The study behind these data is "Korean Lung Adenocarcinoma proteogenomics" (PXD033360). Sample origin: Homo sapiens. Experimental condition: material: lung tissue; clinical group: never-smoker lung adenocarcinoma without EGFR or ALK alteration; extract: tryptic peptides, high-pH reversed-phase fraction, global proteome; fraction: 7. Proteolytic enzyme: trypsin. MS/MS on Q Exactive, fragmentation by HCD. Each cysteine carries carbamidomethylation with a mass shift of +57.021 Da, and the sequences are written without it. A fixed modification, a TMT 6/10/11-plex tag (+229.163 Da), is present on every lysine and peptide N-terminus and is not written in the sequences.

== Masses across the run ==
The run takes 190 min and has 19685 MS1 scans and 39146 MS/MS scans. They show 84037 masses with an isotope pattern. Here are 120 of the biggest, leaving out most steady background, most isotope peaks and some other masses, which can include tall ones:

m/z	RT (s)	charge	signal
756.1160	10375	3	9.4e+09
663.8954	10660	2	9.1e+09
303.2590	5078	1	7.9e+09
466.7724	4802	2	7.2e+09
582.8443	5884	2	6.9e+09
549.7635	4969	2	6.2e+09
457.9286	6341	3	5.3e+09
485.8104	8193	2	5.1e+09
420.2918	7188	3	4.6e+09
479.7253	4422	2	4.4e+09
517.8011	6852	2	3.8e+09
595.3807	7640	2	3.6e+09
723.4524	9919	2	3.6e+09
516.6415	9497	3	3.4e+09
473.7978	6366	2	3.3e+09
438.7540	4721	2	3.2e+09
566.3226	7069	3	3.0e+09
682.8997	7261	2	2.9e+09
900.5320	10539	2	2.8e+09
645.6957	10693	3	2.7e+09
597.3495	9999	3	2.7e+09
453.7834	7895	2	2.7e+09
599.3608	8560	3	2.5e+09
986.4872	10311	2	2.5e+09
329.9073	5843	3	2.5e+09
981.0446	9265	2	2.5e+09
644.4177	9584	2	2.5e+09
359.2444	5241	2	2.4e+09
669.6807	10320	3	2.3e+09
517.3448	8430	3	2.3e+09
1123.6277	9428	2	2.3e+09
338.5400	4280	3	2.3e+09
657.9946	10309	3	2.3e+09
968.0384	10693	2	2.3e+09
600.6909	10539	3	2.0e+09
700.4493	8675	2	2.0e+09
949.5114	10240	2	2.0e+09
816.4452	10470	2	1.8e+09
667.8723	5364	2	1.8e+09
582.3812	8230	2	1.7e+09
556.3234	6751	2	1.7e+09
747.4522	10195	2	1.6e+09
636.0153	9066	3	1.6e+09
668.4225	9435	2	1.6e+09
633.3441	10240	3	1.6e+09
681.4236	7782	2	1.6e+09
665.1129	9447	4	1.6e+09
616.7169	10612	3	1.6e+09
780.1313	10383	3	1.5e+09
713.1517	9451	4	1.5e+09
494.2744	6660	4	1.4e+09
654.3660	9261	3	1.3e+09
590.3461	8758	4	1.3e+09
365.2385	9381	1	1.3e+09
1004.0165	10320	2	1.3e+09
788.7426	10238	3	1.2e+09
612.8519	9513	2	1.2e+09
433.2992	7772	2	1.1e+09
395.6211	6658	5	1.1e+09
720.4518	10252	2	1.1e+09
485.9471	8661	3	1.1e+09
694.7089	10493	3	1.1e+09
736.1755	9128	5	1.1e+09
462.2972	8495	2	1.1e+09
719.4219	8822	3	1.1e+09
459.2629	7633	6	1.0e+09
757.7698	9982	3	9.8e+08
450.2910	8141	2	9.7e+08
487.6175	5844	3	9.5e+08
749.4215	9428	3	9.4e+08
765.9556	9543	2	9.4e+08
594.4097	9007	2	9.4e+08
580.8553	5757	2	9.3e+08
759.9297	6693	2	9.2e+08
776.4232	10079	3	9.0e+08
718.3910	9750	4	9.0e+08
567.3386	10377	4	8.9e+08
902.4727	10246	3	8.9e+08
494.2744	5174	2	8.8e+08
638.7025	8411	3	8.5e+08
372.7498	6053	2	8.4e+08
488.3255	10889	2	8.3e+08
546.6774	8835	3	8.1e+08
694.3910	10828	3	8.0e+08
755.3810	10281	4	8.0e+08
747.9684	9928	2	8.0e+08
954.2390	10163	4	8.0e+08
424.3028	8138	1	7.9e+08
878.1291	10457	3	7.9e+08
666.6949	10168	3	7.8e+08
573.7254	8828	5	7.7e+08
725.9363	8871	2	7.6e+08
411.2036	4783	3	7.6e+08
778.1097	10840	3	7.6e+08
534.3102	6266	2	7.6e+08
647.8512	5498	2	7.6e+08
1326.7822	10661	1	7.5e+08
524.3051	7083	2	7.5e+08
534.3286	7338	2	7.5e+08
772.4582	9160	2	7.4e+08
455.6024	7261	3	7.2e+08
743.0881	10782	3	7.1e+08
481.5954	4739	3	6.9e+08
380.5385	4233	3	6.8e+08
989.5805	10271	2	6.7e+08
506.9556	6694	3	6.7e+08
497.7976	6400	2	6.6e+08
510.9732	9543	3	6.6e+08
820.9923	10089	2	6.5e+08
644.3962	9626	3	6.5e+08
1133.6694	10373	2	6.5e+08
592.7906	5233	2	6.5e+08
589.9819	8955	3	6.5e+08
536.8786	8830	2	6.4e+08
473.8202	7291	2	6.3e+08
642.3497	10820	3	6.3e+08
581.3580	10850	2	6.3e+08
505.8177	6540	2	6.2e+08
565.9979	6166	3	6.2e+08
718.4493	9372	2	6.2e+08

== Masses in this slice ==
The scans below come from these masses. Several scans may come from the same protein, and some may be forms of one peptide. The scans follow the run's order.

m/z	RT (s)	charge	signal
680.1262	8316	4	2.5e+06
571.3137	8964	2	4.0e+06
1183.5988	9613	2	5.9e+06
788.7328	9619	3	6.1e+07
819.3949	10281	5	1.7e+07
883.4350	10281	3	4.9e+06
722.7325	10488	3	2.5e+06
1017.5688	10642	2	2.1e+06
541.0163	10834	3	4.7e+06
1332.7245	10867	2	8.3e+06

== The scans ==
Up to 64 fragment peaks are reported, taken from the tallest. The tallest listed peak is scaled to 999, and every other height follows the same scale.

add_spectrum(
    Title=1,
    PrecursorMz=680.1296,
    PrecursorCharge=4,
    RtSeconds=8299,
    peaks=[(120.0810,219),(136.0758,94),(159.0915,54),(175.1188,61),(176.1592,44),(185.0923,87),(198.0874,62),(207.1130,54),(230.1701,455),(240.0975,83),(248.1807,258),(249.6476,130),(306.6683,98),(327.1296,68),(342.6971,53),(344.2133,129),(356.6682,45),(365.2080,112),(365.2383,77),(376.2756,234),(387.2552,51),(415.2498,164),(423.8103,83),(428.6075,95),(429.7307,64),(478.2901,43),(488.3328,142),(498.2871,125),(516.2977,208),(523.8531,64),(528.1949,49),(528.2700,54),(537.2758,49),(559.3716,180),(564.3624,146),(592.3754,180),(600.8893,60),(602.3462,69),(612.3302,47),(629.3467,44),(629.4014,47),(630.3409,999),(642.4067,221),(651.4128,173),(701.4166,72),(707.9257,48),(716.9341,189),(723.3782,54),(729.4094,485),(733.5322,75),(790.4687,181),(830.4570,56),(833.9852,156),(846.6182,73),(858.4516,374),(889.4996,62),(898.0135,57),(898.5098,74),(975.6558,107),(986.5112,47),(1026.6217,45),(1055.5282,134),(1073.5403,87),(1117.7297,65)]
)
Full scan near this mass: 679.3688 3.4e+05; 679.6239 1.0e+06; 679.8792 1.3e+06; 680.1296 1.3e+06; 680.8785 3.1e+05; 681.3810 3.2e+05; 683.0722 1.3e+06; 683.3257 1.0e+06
Ion assignments: 376.28 y1, 733.53 y2, 846.62 y3, 423.81 y3++, 975.66 y4, 488.33 y4++, 523.85 y5++, 1117.73 y6, 559.37 y6++, 344.21 b1, 415.25 b2, 516.30 b3, 630.34 b4, 729.41 b5, 858.45 b6, 986.51 b7, 1073.54 b8, 498.29 b3-H2O, 612.33 b4-H2O, 1055.53 b8-H2O, 387.26 a2, 602.35 a4, 701.42 a5, 830.46 a6, 120.08 immonium F, 230.17 intact tag
Candidates, best first:
* NATNVEQSFM(+15.99)TMAAEIKK via the M+1 peak	0.50
* NATNVEQSFMTM(+15.99)AAEIKK via the M+1 peak	0.40
Localization is not certain.
Protein: Ras-related protein Rab-1A (RAB1A, P62820)

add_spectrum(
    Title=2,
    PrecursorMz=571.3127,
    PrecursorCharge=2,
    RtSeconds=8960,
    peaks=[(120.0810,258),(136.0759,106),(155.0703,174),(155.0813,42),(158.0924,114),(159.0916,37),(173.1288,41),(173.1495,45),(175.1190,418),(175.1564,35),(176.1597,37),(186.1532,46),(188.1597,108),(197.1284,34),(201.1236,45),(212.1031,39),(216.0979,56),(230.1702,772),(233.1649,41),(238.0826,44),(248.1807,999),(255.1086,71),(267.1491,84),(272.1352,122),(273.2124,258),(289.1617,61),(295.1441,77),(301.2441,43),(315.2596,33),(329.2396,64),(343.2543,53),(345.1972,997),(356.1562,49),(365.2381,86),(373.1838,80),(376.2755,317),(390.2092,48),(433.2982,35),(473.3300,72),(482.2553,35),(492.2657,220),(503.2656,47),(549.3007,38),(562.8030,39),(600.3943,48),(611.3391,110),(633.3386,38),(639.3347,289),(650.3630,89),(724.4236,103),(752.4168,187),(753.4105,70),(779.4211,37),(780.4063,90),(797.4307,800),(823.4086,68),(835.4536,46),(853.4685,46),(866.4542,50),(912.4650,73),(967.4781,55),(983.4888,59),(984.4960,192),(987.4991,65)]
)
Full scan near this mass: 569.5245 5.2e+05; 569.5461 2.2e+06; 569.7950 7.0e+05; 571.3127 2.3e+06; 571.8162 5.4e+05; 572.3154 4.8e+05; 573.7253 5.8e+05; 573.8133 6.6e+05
Ion assignments: 175.12 y1, 289.16 y2, 390.21 y3, 650.36 y5, 797.43 y6, 345.20 b1, 492.27 b2, 639.33 b3, 752.42 b4, 853.47 b5, 158.09 y1-NH3, 272.14 y2-NH3, 373.18 y3-NH3, 633.34 y5-NH3, 779.42 y6-H2O, 780.41 y6-NH3, 835.45 b5-H2O, 611.34 a3, 724.42 a4, 562.80 p-NH3++, 216.10 int(TN), 267.15 int(FF-CO), 295.14 int(FF), 120.08 immonium F, 230.17 intact tag
Candidates, best first:
* N(+0.98)FFLTNR	0.99
Protein: Calpain-2 catalytic subunit (CAPN2, P17655)

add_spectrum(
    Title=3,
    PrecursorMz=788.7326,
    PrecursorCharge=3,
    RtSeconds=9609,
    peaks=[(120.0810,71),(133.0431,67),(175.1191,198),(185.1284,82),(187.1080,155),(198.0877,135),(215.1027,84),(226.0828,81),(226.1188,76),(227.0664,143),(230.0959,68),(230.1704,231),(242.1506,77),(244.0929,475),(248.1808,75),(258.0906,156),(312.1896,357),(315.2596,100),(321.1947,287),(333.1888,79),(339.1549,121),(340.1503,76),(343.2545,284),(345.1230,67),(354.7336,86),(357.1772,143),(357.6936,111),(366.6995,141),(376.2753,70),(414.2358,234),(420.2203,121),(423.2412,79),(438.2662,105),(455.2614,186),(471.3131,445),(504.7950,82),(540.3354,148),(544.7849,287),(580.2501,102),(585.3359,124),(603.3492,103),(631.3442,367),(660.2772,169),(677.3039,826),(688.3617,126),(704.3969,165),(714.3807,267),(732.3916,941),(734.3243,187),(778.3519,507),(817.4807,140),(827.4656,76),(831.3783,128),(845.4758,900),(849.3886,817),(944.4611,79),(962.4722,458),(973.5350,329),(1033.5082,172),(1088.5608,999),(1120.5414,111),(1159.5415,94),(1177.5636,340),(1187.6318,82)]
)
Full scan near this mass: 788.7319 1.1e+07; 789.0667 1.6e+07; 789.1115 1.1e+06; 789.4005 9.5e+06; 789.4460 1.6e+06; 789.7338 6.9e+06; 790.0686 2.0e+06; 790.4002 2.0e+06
Ion assignments: 175.12 y1, 333.19 y3, 420.22 y4, 580.25 y5, 677.30 y6, 339.15 y6++, 778.35 y7, 849.39 y8, 962.47 y9, 1033.51 y10, 1120.54 y11, 1177.56 y12, 343.25 b1, 471.31 b2, 631.34 b3, 732.39 b4, 845.48 b5, 973.54 b6, 1088.56 b7, 1187.63 b8, 660.28 y6-NH3, 831.38 y8-H2O, 944.46 y9-H2O, 714.38 b4-H2O, 827.47 b5-H2O, 315.26 a1, 603.35 a3, 704.40 a4, 817.48 a5, 185.13 int(AL), 187.11 int(DV-CO), 215.10 int(DV), 230.10 int(PC-CO), 242.15 int(LQ), 244.09 int(QD), 258.09 int(PC), 345.12 int(PCS), 357.18 int(LQD), 133.04 immonium C(cam), 230.17 intact tag
Candidates, best first:
* IQCTLQDVGSALATPCSSAR	0.99
Protein: Corrinoid adenosyltransferase MMAB (MMAB, Q96EY8)

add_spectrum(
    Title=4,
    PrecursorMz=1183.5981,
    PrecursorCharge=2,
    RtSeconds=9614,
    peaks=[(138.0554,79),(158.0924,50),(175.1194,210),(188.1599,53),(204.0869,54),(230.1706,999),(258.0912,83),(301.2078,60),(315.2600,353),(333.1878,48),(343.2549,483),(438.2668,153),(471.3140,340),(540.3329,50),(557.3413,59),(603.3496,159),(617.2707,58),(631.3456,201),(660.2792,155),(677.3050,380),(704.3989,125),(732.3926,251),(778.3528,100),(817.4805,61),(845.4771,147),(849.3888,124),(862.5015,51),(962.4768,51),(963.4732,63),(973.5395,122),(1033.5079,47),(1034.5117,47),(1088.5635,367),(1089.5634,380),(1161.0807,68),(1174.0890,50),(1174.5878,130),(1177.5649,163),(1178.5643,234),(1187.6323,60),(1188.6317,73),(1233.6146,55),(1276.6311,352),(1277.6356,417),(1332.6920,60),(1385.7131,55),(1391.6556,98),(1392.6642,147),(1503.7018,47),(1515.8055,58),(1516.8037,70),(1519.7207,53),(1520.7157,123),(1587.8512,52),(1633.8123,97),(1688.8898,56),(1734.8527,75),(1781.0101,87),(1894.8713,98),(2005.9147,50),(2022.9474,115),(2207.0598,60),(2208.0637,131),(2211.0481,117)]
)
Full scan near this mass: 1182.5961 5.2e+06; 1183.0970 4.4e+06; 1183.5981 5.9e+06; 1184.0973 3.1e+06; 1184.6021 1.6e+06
Ion assignments: 175.12 y1, 333.19 y3, 677.31 y6, 778.35 y7, 849.39 y8, 962.48 y9, 1033.51 y10, 1177.56 y12, 1276.63 y13, 1391.66 y14, 1519.72 y15, 343.25 b1, 471.31 b2, 631.35 b3, 732.39 b4, 845.48 b5, 973.54 b6, 1088.56 b7, 1187.63 b8, 1515.81 b12, 158.09 y1-NH3, 660.28 y6-NH3, 315.26 a1, 603.35 a3, 704.40 a4, 817.48 a5, 1174.09 p-NH3++, 258.09 int(PC), 230.17 intact tag, 963.47 y9 isotope, 1034.51 y10 isotope, 1089.56 b7 isotope, 1174.59 p-NH3++ isotope, 1178.56 y12 isotope, 1188.63 b8 isotope, 1277.64 y13 isotope, 1392.66 y14 isotope, 1516.80 b12 isotope, 1520.72 y15 isotope
Candidates, best first:
* IQCTLQDVGSALATPCSSAR via the M+2 peak	0.99
Protein: Corrinoid adenosyltransferase MMAB (MMAB, Q96EY8)

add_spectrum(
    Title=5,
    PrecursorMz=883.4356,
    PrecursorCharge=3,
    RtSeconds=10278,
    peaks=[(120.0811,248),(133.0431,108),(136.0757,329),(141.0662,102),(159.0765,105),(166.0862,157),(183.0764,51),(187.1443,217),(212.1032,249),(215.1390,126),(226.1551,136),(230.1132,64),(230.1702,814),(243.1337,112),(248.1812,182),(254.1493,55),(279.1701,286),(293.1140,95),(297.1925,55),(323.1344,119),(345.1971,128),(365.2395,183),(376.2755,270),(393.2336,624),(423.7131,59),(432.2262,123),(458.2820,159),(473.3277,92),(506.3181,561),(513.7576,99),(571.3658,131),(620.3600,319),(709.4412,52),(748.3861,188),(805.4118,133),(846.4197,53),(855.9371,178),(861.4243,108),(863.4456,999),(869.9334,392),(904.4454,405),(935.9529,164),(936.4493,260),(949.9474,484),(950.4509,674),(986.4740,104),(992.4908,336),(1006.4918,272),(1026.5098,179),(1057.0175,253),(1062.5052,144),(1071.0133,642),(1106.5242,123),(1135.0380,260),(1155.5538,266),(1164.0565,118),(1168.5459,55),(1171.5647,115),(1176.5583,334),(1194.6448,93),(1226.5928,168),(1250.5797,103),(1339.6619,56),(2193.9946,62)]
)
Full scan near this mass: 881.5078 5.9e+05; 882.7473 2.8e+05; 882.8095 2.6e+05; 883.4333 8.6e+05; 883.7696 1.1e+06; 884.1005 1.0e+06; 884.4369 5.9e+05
Ion assignments: 166.09 y1, 279.17 y2, 393.23 b1, 506.32 b2, 620.36 b3, 863.45 b5, 1026.51 b6, 1155.55 b7, 1226.59 b8, 1339.66 b9, 748.39 b10++, 805.41 b11++, 869.93 b12++, 949.95 b13++, 1006.49 b14++, 1071.01 b15++, 1106.52 b16++, 1135.04 b17++, 846.42 b5-NH3, 861.42 b12-NH3++, 1062.51 b15-NH3++, 1176.56 b18-H2O++, 365.24 a1, 141.07 int(GT-H2O), 159.08 int(GT), 187.14 int(TL-CO), 212.10 int(AGT-H2O), 215.14 int(TL), 230.11 int(AGT), 243.13 int(LE), 293.11 int(YE), 120.08 immonium F, 133.04 immonium C(cam), 136.08 immonium Y, 230.17 intact tag, 950.45 b13++ isotope
Candidates, best first:
* YLNQDYEALRNECLEAGTLF	0.99
Protein: Calpain-2 catalytic subunit (CAPN2, P17655)

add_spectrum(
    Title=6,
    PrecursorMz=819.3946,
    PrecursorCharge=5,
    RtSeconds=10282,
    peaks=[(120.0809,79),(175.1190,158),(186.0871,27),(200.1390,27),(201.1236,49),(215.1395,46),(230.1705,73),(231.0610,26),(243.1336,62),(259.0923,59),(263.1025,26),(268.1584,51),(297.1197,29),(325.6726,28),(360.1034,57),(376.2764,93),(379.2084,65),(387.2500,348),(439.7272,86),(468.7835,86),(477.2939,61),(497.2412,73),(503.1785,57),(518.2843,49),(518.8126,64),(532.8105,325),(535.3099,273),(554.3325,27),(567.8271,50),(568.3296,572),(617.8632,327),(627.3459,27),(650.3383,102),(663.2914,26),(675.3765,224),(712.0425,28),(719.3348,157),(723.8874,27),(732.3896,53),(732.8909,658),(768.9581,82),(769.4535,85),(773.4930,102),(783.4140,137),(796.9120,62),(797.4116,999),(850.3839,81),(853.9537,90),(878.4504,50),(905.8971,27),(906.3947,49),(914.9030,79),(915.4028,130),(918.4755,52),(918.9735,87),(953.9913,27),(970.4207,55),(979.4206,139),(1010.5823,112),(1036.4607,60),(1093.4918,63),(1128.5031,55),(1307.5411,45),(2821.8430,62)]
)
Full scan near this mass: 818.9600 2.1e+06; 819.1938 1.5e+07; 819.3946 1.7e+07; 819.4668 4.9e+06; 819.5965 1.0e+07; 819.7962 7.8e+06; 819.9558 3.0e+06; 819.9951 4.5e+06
Ion assignments: 175.12 y1, 535.31 y4, 268.16 y4++, 650.34 y5, 325.67 y5++, 878.45 y7, 439.73 y7++, 497.24 y8++, 719.33 y12++, 850.38 y14++, 914.90 y15++, 979.42 y16++, 1128.50 y19++, 773.49 b3, 387.25 b3++, 468.78 b4++, 532.81 b5++, 568.33 b6++, 617.86 b7++, 675.38 b8++, 732.89 b9++, 797.41 b10++, 853.95 b11++, 918.48 b12++, 953.99 b13++, 518.28 y4-NH3, 1307.54 y11-NH3, 905.90 y15-H2O++, 906.39 y15-NH3++, 970.42 y16-H2O++, 723.89 b9-H2O++, 186.09 int(AN), 201.12 int(IS), 215.14 int(EI-CO), 231.06 int(DD), 243.13 int(EI), 259.09 int(EE), 263.10 int(FD), 360.10 int(DDE), 120.08 immonium F, 230.17 intact tag, 915.40 y15++ isotope, 918.97 b12++ isotope
Candidates, best first:
* KADYQAVDDEIEANLEEFDISEDDIDDGFRR via the M+2 peak	0.98
Protein: Calpain-2 catalytic subunit (CAPN2, P17655)

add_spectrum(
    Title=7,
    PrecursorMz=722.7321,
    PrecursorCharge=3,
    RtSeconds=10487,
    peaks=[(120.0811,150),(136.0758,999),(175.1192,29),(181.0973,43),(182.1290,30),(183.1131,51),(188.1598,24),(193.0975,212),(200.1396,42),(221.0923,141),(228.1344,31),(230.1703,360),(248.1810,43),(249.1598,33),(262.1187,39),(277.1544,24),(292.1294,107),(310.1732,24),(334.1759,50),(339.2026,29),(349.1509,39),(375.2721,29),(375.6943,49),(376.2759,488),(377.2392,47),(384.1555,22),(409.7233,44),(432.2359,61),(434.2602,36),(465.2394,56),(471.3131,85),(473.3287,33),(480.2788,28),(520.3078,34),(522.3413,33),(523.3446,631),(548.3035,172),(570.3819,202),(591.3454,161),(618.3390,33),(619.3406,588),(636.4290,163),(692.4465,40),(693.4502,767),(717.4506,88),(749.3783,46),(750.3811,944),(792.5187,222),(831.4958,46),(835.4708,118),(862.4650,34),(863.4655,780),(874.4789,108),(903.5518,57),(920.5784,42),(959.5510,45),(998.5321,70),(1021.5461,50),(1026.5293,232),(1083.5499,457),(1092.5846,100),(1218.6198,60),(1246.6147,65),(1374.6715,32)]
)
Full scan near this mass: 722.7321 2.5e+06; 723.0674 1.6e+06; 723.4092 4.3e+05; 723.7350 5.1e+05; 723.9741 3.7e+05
Ion assignments: 376.28 y1, 523.34 y2, 636.43 y3, 693.45 y4, 792.52 y5, 920.58 y6, 377.24 b1, 434.26 b2, 548.30 b3, 619.34 b4, 750.38 b5, 863.47 b6, 1026.53 b7, 1083.55 b8, 1246.61 b9, 1374.67 b10, 903.55 y6-NH3, 520.31 a3, 591.35 a4, 835.47 a6, 998.53 a7, 1218.62 a9, 193.10 int(YG-CO), 200.14 int(QV-CO), 221.09 int(YG), 228.13 int(QV), 249.16 int(LY-CO), 277.15 int(LY), 292.13 int(YQ), 334.18 int(LYG), 349.15 int(GYQ), 384.16 int(YGY), 120.08 immonium F, 136.08 immonium Y, 230.17 intact tag
Candidates, best first:
* FGNAMLYGYQVGLFK	0.99
Protein: Serine beta-lactamase-like protein LACTB, mitochondrial (LACTB, P83111)

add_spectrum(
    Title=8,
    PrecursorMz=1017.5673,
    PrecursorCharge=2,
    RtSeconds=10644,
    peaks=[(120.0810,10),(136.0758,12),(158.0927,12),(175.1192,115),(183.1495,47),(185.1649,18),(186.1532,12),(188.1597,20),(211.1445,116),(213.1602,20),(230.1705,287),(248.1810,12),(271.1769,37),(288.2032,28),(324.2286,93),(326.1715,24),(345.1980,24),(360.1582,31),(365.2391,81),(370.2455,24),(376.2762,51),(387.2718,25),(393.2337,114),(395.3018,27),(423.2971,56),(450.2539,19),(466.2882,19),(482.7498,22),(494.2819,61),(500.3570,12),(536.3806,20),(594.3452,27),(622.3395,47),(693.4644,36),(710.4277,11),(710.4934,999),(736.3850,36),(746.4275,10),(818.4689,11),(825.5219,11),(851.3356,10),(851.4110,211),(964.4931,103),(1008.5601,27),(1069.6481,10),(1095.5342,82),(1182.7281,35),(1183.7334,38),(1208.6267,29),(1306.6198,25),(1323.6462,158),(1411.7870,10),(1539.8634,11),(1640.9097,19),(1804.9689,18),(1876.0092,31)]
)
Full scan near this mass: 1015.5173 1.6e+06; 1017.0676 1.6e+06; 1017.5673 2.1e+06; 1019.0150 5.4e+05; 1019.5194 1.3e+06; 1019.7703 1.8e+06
Ion assignments: 175.12 y1, 288.20 y2, 387.27 y3, 500.36 y4, 710.49 y6, 825.52 y7, 1069.65 y9, 1182.73 y10, 1411.79 y12, 1539.86 y13, 1640.91 y14, 393.23 b1, 494.28 b2, 622.34 b3, 736.39 b4, 851.41 b5, 964.49 b6, 1095.53 b7, 1208.63 b8, 1323.65 b9, 158.09 y1-NH3, 271.18 y2-NH3, 370.25 y3-NH3, 693.46 y6-NH3, 1306.62 b9-NH3, 365.24 a1, 466.29 a2, 594.35 a3, 1008.56 p-NH3++, 183.15 int(PL-CO), 185.16 int(IV-CO), 211.14 int(PL), 213.16 int(IV), 324.23 int(PLI), 326.17 int(IDP), 360.16 int(DLM), 423.30 int(PLIV), 536.38 int(PLIVL), 136.08 immonium Y, 230.17 intact tag, 1183.73 y10 isotope
Candidates, best first:
* YTQNDLMIDPLIVLR via the M+1 peak	0.99
Protein: Integrator complex subunit 2 (INTS2, Q9H0H0)

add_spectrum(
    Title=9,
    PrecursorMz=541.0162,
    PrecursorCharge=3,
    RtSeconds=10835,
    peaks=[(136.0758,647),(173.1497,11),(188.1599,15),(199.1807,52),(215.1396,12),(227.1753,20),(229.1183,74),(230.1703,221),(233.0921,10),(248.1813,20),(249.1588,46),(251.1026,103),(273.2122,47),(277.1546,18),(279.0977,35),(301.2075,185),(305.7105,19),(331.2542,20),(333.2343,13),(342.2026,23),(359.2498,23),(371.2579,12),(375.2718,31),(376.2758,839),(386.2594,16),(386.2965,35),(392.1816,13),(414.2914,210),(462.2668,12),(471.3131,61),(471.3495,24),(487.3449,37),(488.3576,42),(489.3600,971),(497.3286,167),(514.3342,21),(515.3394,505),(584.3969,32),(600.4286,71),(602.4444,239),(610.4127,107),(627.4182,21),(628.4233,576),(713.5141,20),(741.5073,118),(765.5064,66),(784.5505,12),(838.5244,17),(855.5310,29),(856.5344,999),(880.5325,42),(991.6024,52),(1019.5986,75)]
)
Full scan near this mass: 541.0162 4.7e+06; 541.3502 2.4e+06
Ion assignments: 376.28 y1, 489.36 y2, 602.44 y3, 765.51 y4, 880.53 y5, 301.21 b1, 414.29 b2, 515.34 b3, 628.42 b4, 741.51 b5, 856.53 b6, 1019.60 b7, 359.25 y1-NH3, 471.35 y2-H2O, 497.33 b3-H2O, 610.41 b4-H2O, 838.52 b6-H2O, 273.21 a1, 386.30 a2, 487.34 a3, 600.43 a4, 713.51 a5, 991.60 a7, 199.18 int(LL-CO), 215.14 int(LT), 227.18 int(LL), 229.12 int(LD), 249.16 int(YL-CO), 251.10 int(DY-CO), 277.15 int(YL), 279.10 int(DY), 342.20 int(LLD), 392.18 int(LDY), 136.08 immonium Y, 230.17 intact tag
Candidates, best first:
* ALTLLDYLIK	0.80
* ALTLLDYLLK	0.20
I/L variants: identical fragment masses.
Protein: Epsin-2 (EPN2, O95208) (or a close relative)

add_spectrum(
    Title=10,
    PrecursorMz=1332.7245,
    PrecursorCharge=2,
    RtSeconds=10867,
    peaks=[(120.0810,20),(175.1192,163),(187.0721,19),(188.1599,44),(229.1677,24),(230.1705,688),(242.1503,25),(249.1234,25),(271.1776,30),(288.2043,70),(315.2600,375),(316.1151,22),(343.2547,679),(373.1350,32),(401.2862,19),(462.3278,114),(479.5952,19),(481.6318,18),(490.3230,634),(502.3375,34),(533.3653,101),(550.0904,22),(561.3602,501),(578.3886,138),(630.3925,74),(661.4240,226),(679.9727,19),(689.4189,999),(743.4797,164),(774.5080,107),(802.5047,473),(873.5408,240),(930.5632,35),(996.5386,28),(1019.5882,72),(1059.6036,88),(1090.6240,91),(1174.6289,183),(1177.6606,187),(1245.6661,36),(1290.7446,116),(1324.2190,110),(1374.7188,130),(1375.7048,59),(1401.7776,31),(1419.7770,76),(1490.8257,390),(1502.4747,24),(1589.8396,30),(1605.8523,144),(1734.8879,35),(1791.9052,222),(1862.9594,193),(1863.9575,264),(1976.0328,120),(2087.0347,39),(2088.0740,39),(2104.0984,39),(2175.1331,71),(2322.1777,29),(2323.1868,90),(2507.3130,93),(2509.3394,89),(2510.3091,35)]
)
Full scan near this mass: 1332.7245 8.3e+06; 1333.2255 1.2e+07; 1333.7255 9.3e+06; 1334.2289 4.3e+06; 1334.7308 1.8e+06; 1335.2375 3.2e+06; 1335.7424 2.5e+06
Ion assignments: 175.12 y1, 288.20 y2, 401.29 y3, 502.34 y4, 630.39 y5, 743.48 y6, 1019.59 y8, 1090.62 y9, 1177.66 y10, 1290.74 y11, 1419.78 y12, 1490.83 y13, 1605.85 y14, 1734.89 y15, 1791.91 y16, 1862.96 y17, 1976.03 y18, 2104.10 y19, 2175.13 y20, 2322.18 y21, 343.25 b1, 490.32 b2, 561.36 b3, 689.42 b4, 802.50 b5, 873.54 b6, 930.56 b7, 1059.60 b8, 1174.63 b9, 1245.67 b10, 1374.72 b11, 271.18 y2-NH3, 1401.78 y12-H2O, 315.26 a1, 462.33 a2, 533.37 a3, 661.42 a4, 774.51 a5, 1324.22 p-NH3++, 187.07 int(GE), 242.15 int(QL), 316.12 int(EDA), 373.14 int(AGED), 120.08 immonium F, 230.17 intact tag, 1863.96 y17 isotope
Candidates, best first:
* LFAQLAGEDAEISAFELQTILR	0.99
Protein: Calpain-2 catalytic subunit (CAPN2, P17655)

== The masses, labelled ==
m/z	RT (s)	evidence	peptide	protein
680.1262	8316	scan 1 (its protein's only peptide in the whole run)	NATNVEQSFM(+15.99)TMAAEIKK via the M+1 peak (site uncertain)	RAB1A (rests on one peptide)
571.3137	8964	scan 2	N(+0.98)FFLTNR	CAPN2
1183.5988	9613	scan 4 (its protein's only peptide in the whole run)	IQCTLQDVGSALATPCSSAR via the M+2 peak	MMAB (rests on one peptide)
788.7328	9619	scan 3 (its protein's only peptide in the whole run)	IQCTLQDVGSALATPCSSAR	MMAB (rests on one peptide)
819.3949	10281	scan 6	KADYQAVDDEIEANLEEFDISEDDIDDGFRR via the M+2 peak	CAPN2
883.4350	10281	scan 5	YLNQDYEALRNECLEAGTLF	CAPN2
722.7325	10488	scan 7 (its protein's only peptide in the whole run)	FGNAMLYGYQVGLFK	LACTB (rests on one peptide)
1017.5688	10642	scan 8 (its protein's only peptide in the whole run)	YTQNDLMIDPLIVLR via the M+1 peak	INTS2 (rests on one peptide)
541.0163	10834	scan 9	ALTLLDYLIK (I or L uncertain)	EPN2 (or a close relative)
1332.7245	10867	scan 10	LFAQLAGEDAEISAFELQTILR	CAPN2

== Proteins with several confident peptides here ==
- Scans 2, 5, 6 and 10: 4 peptides of Calpain-2 catalytic subunit (CAPN2, P17655). These scans cover residues 27-46, 451-457 and 506-558 of its 700 residues.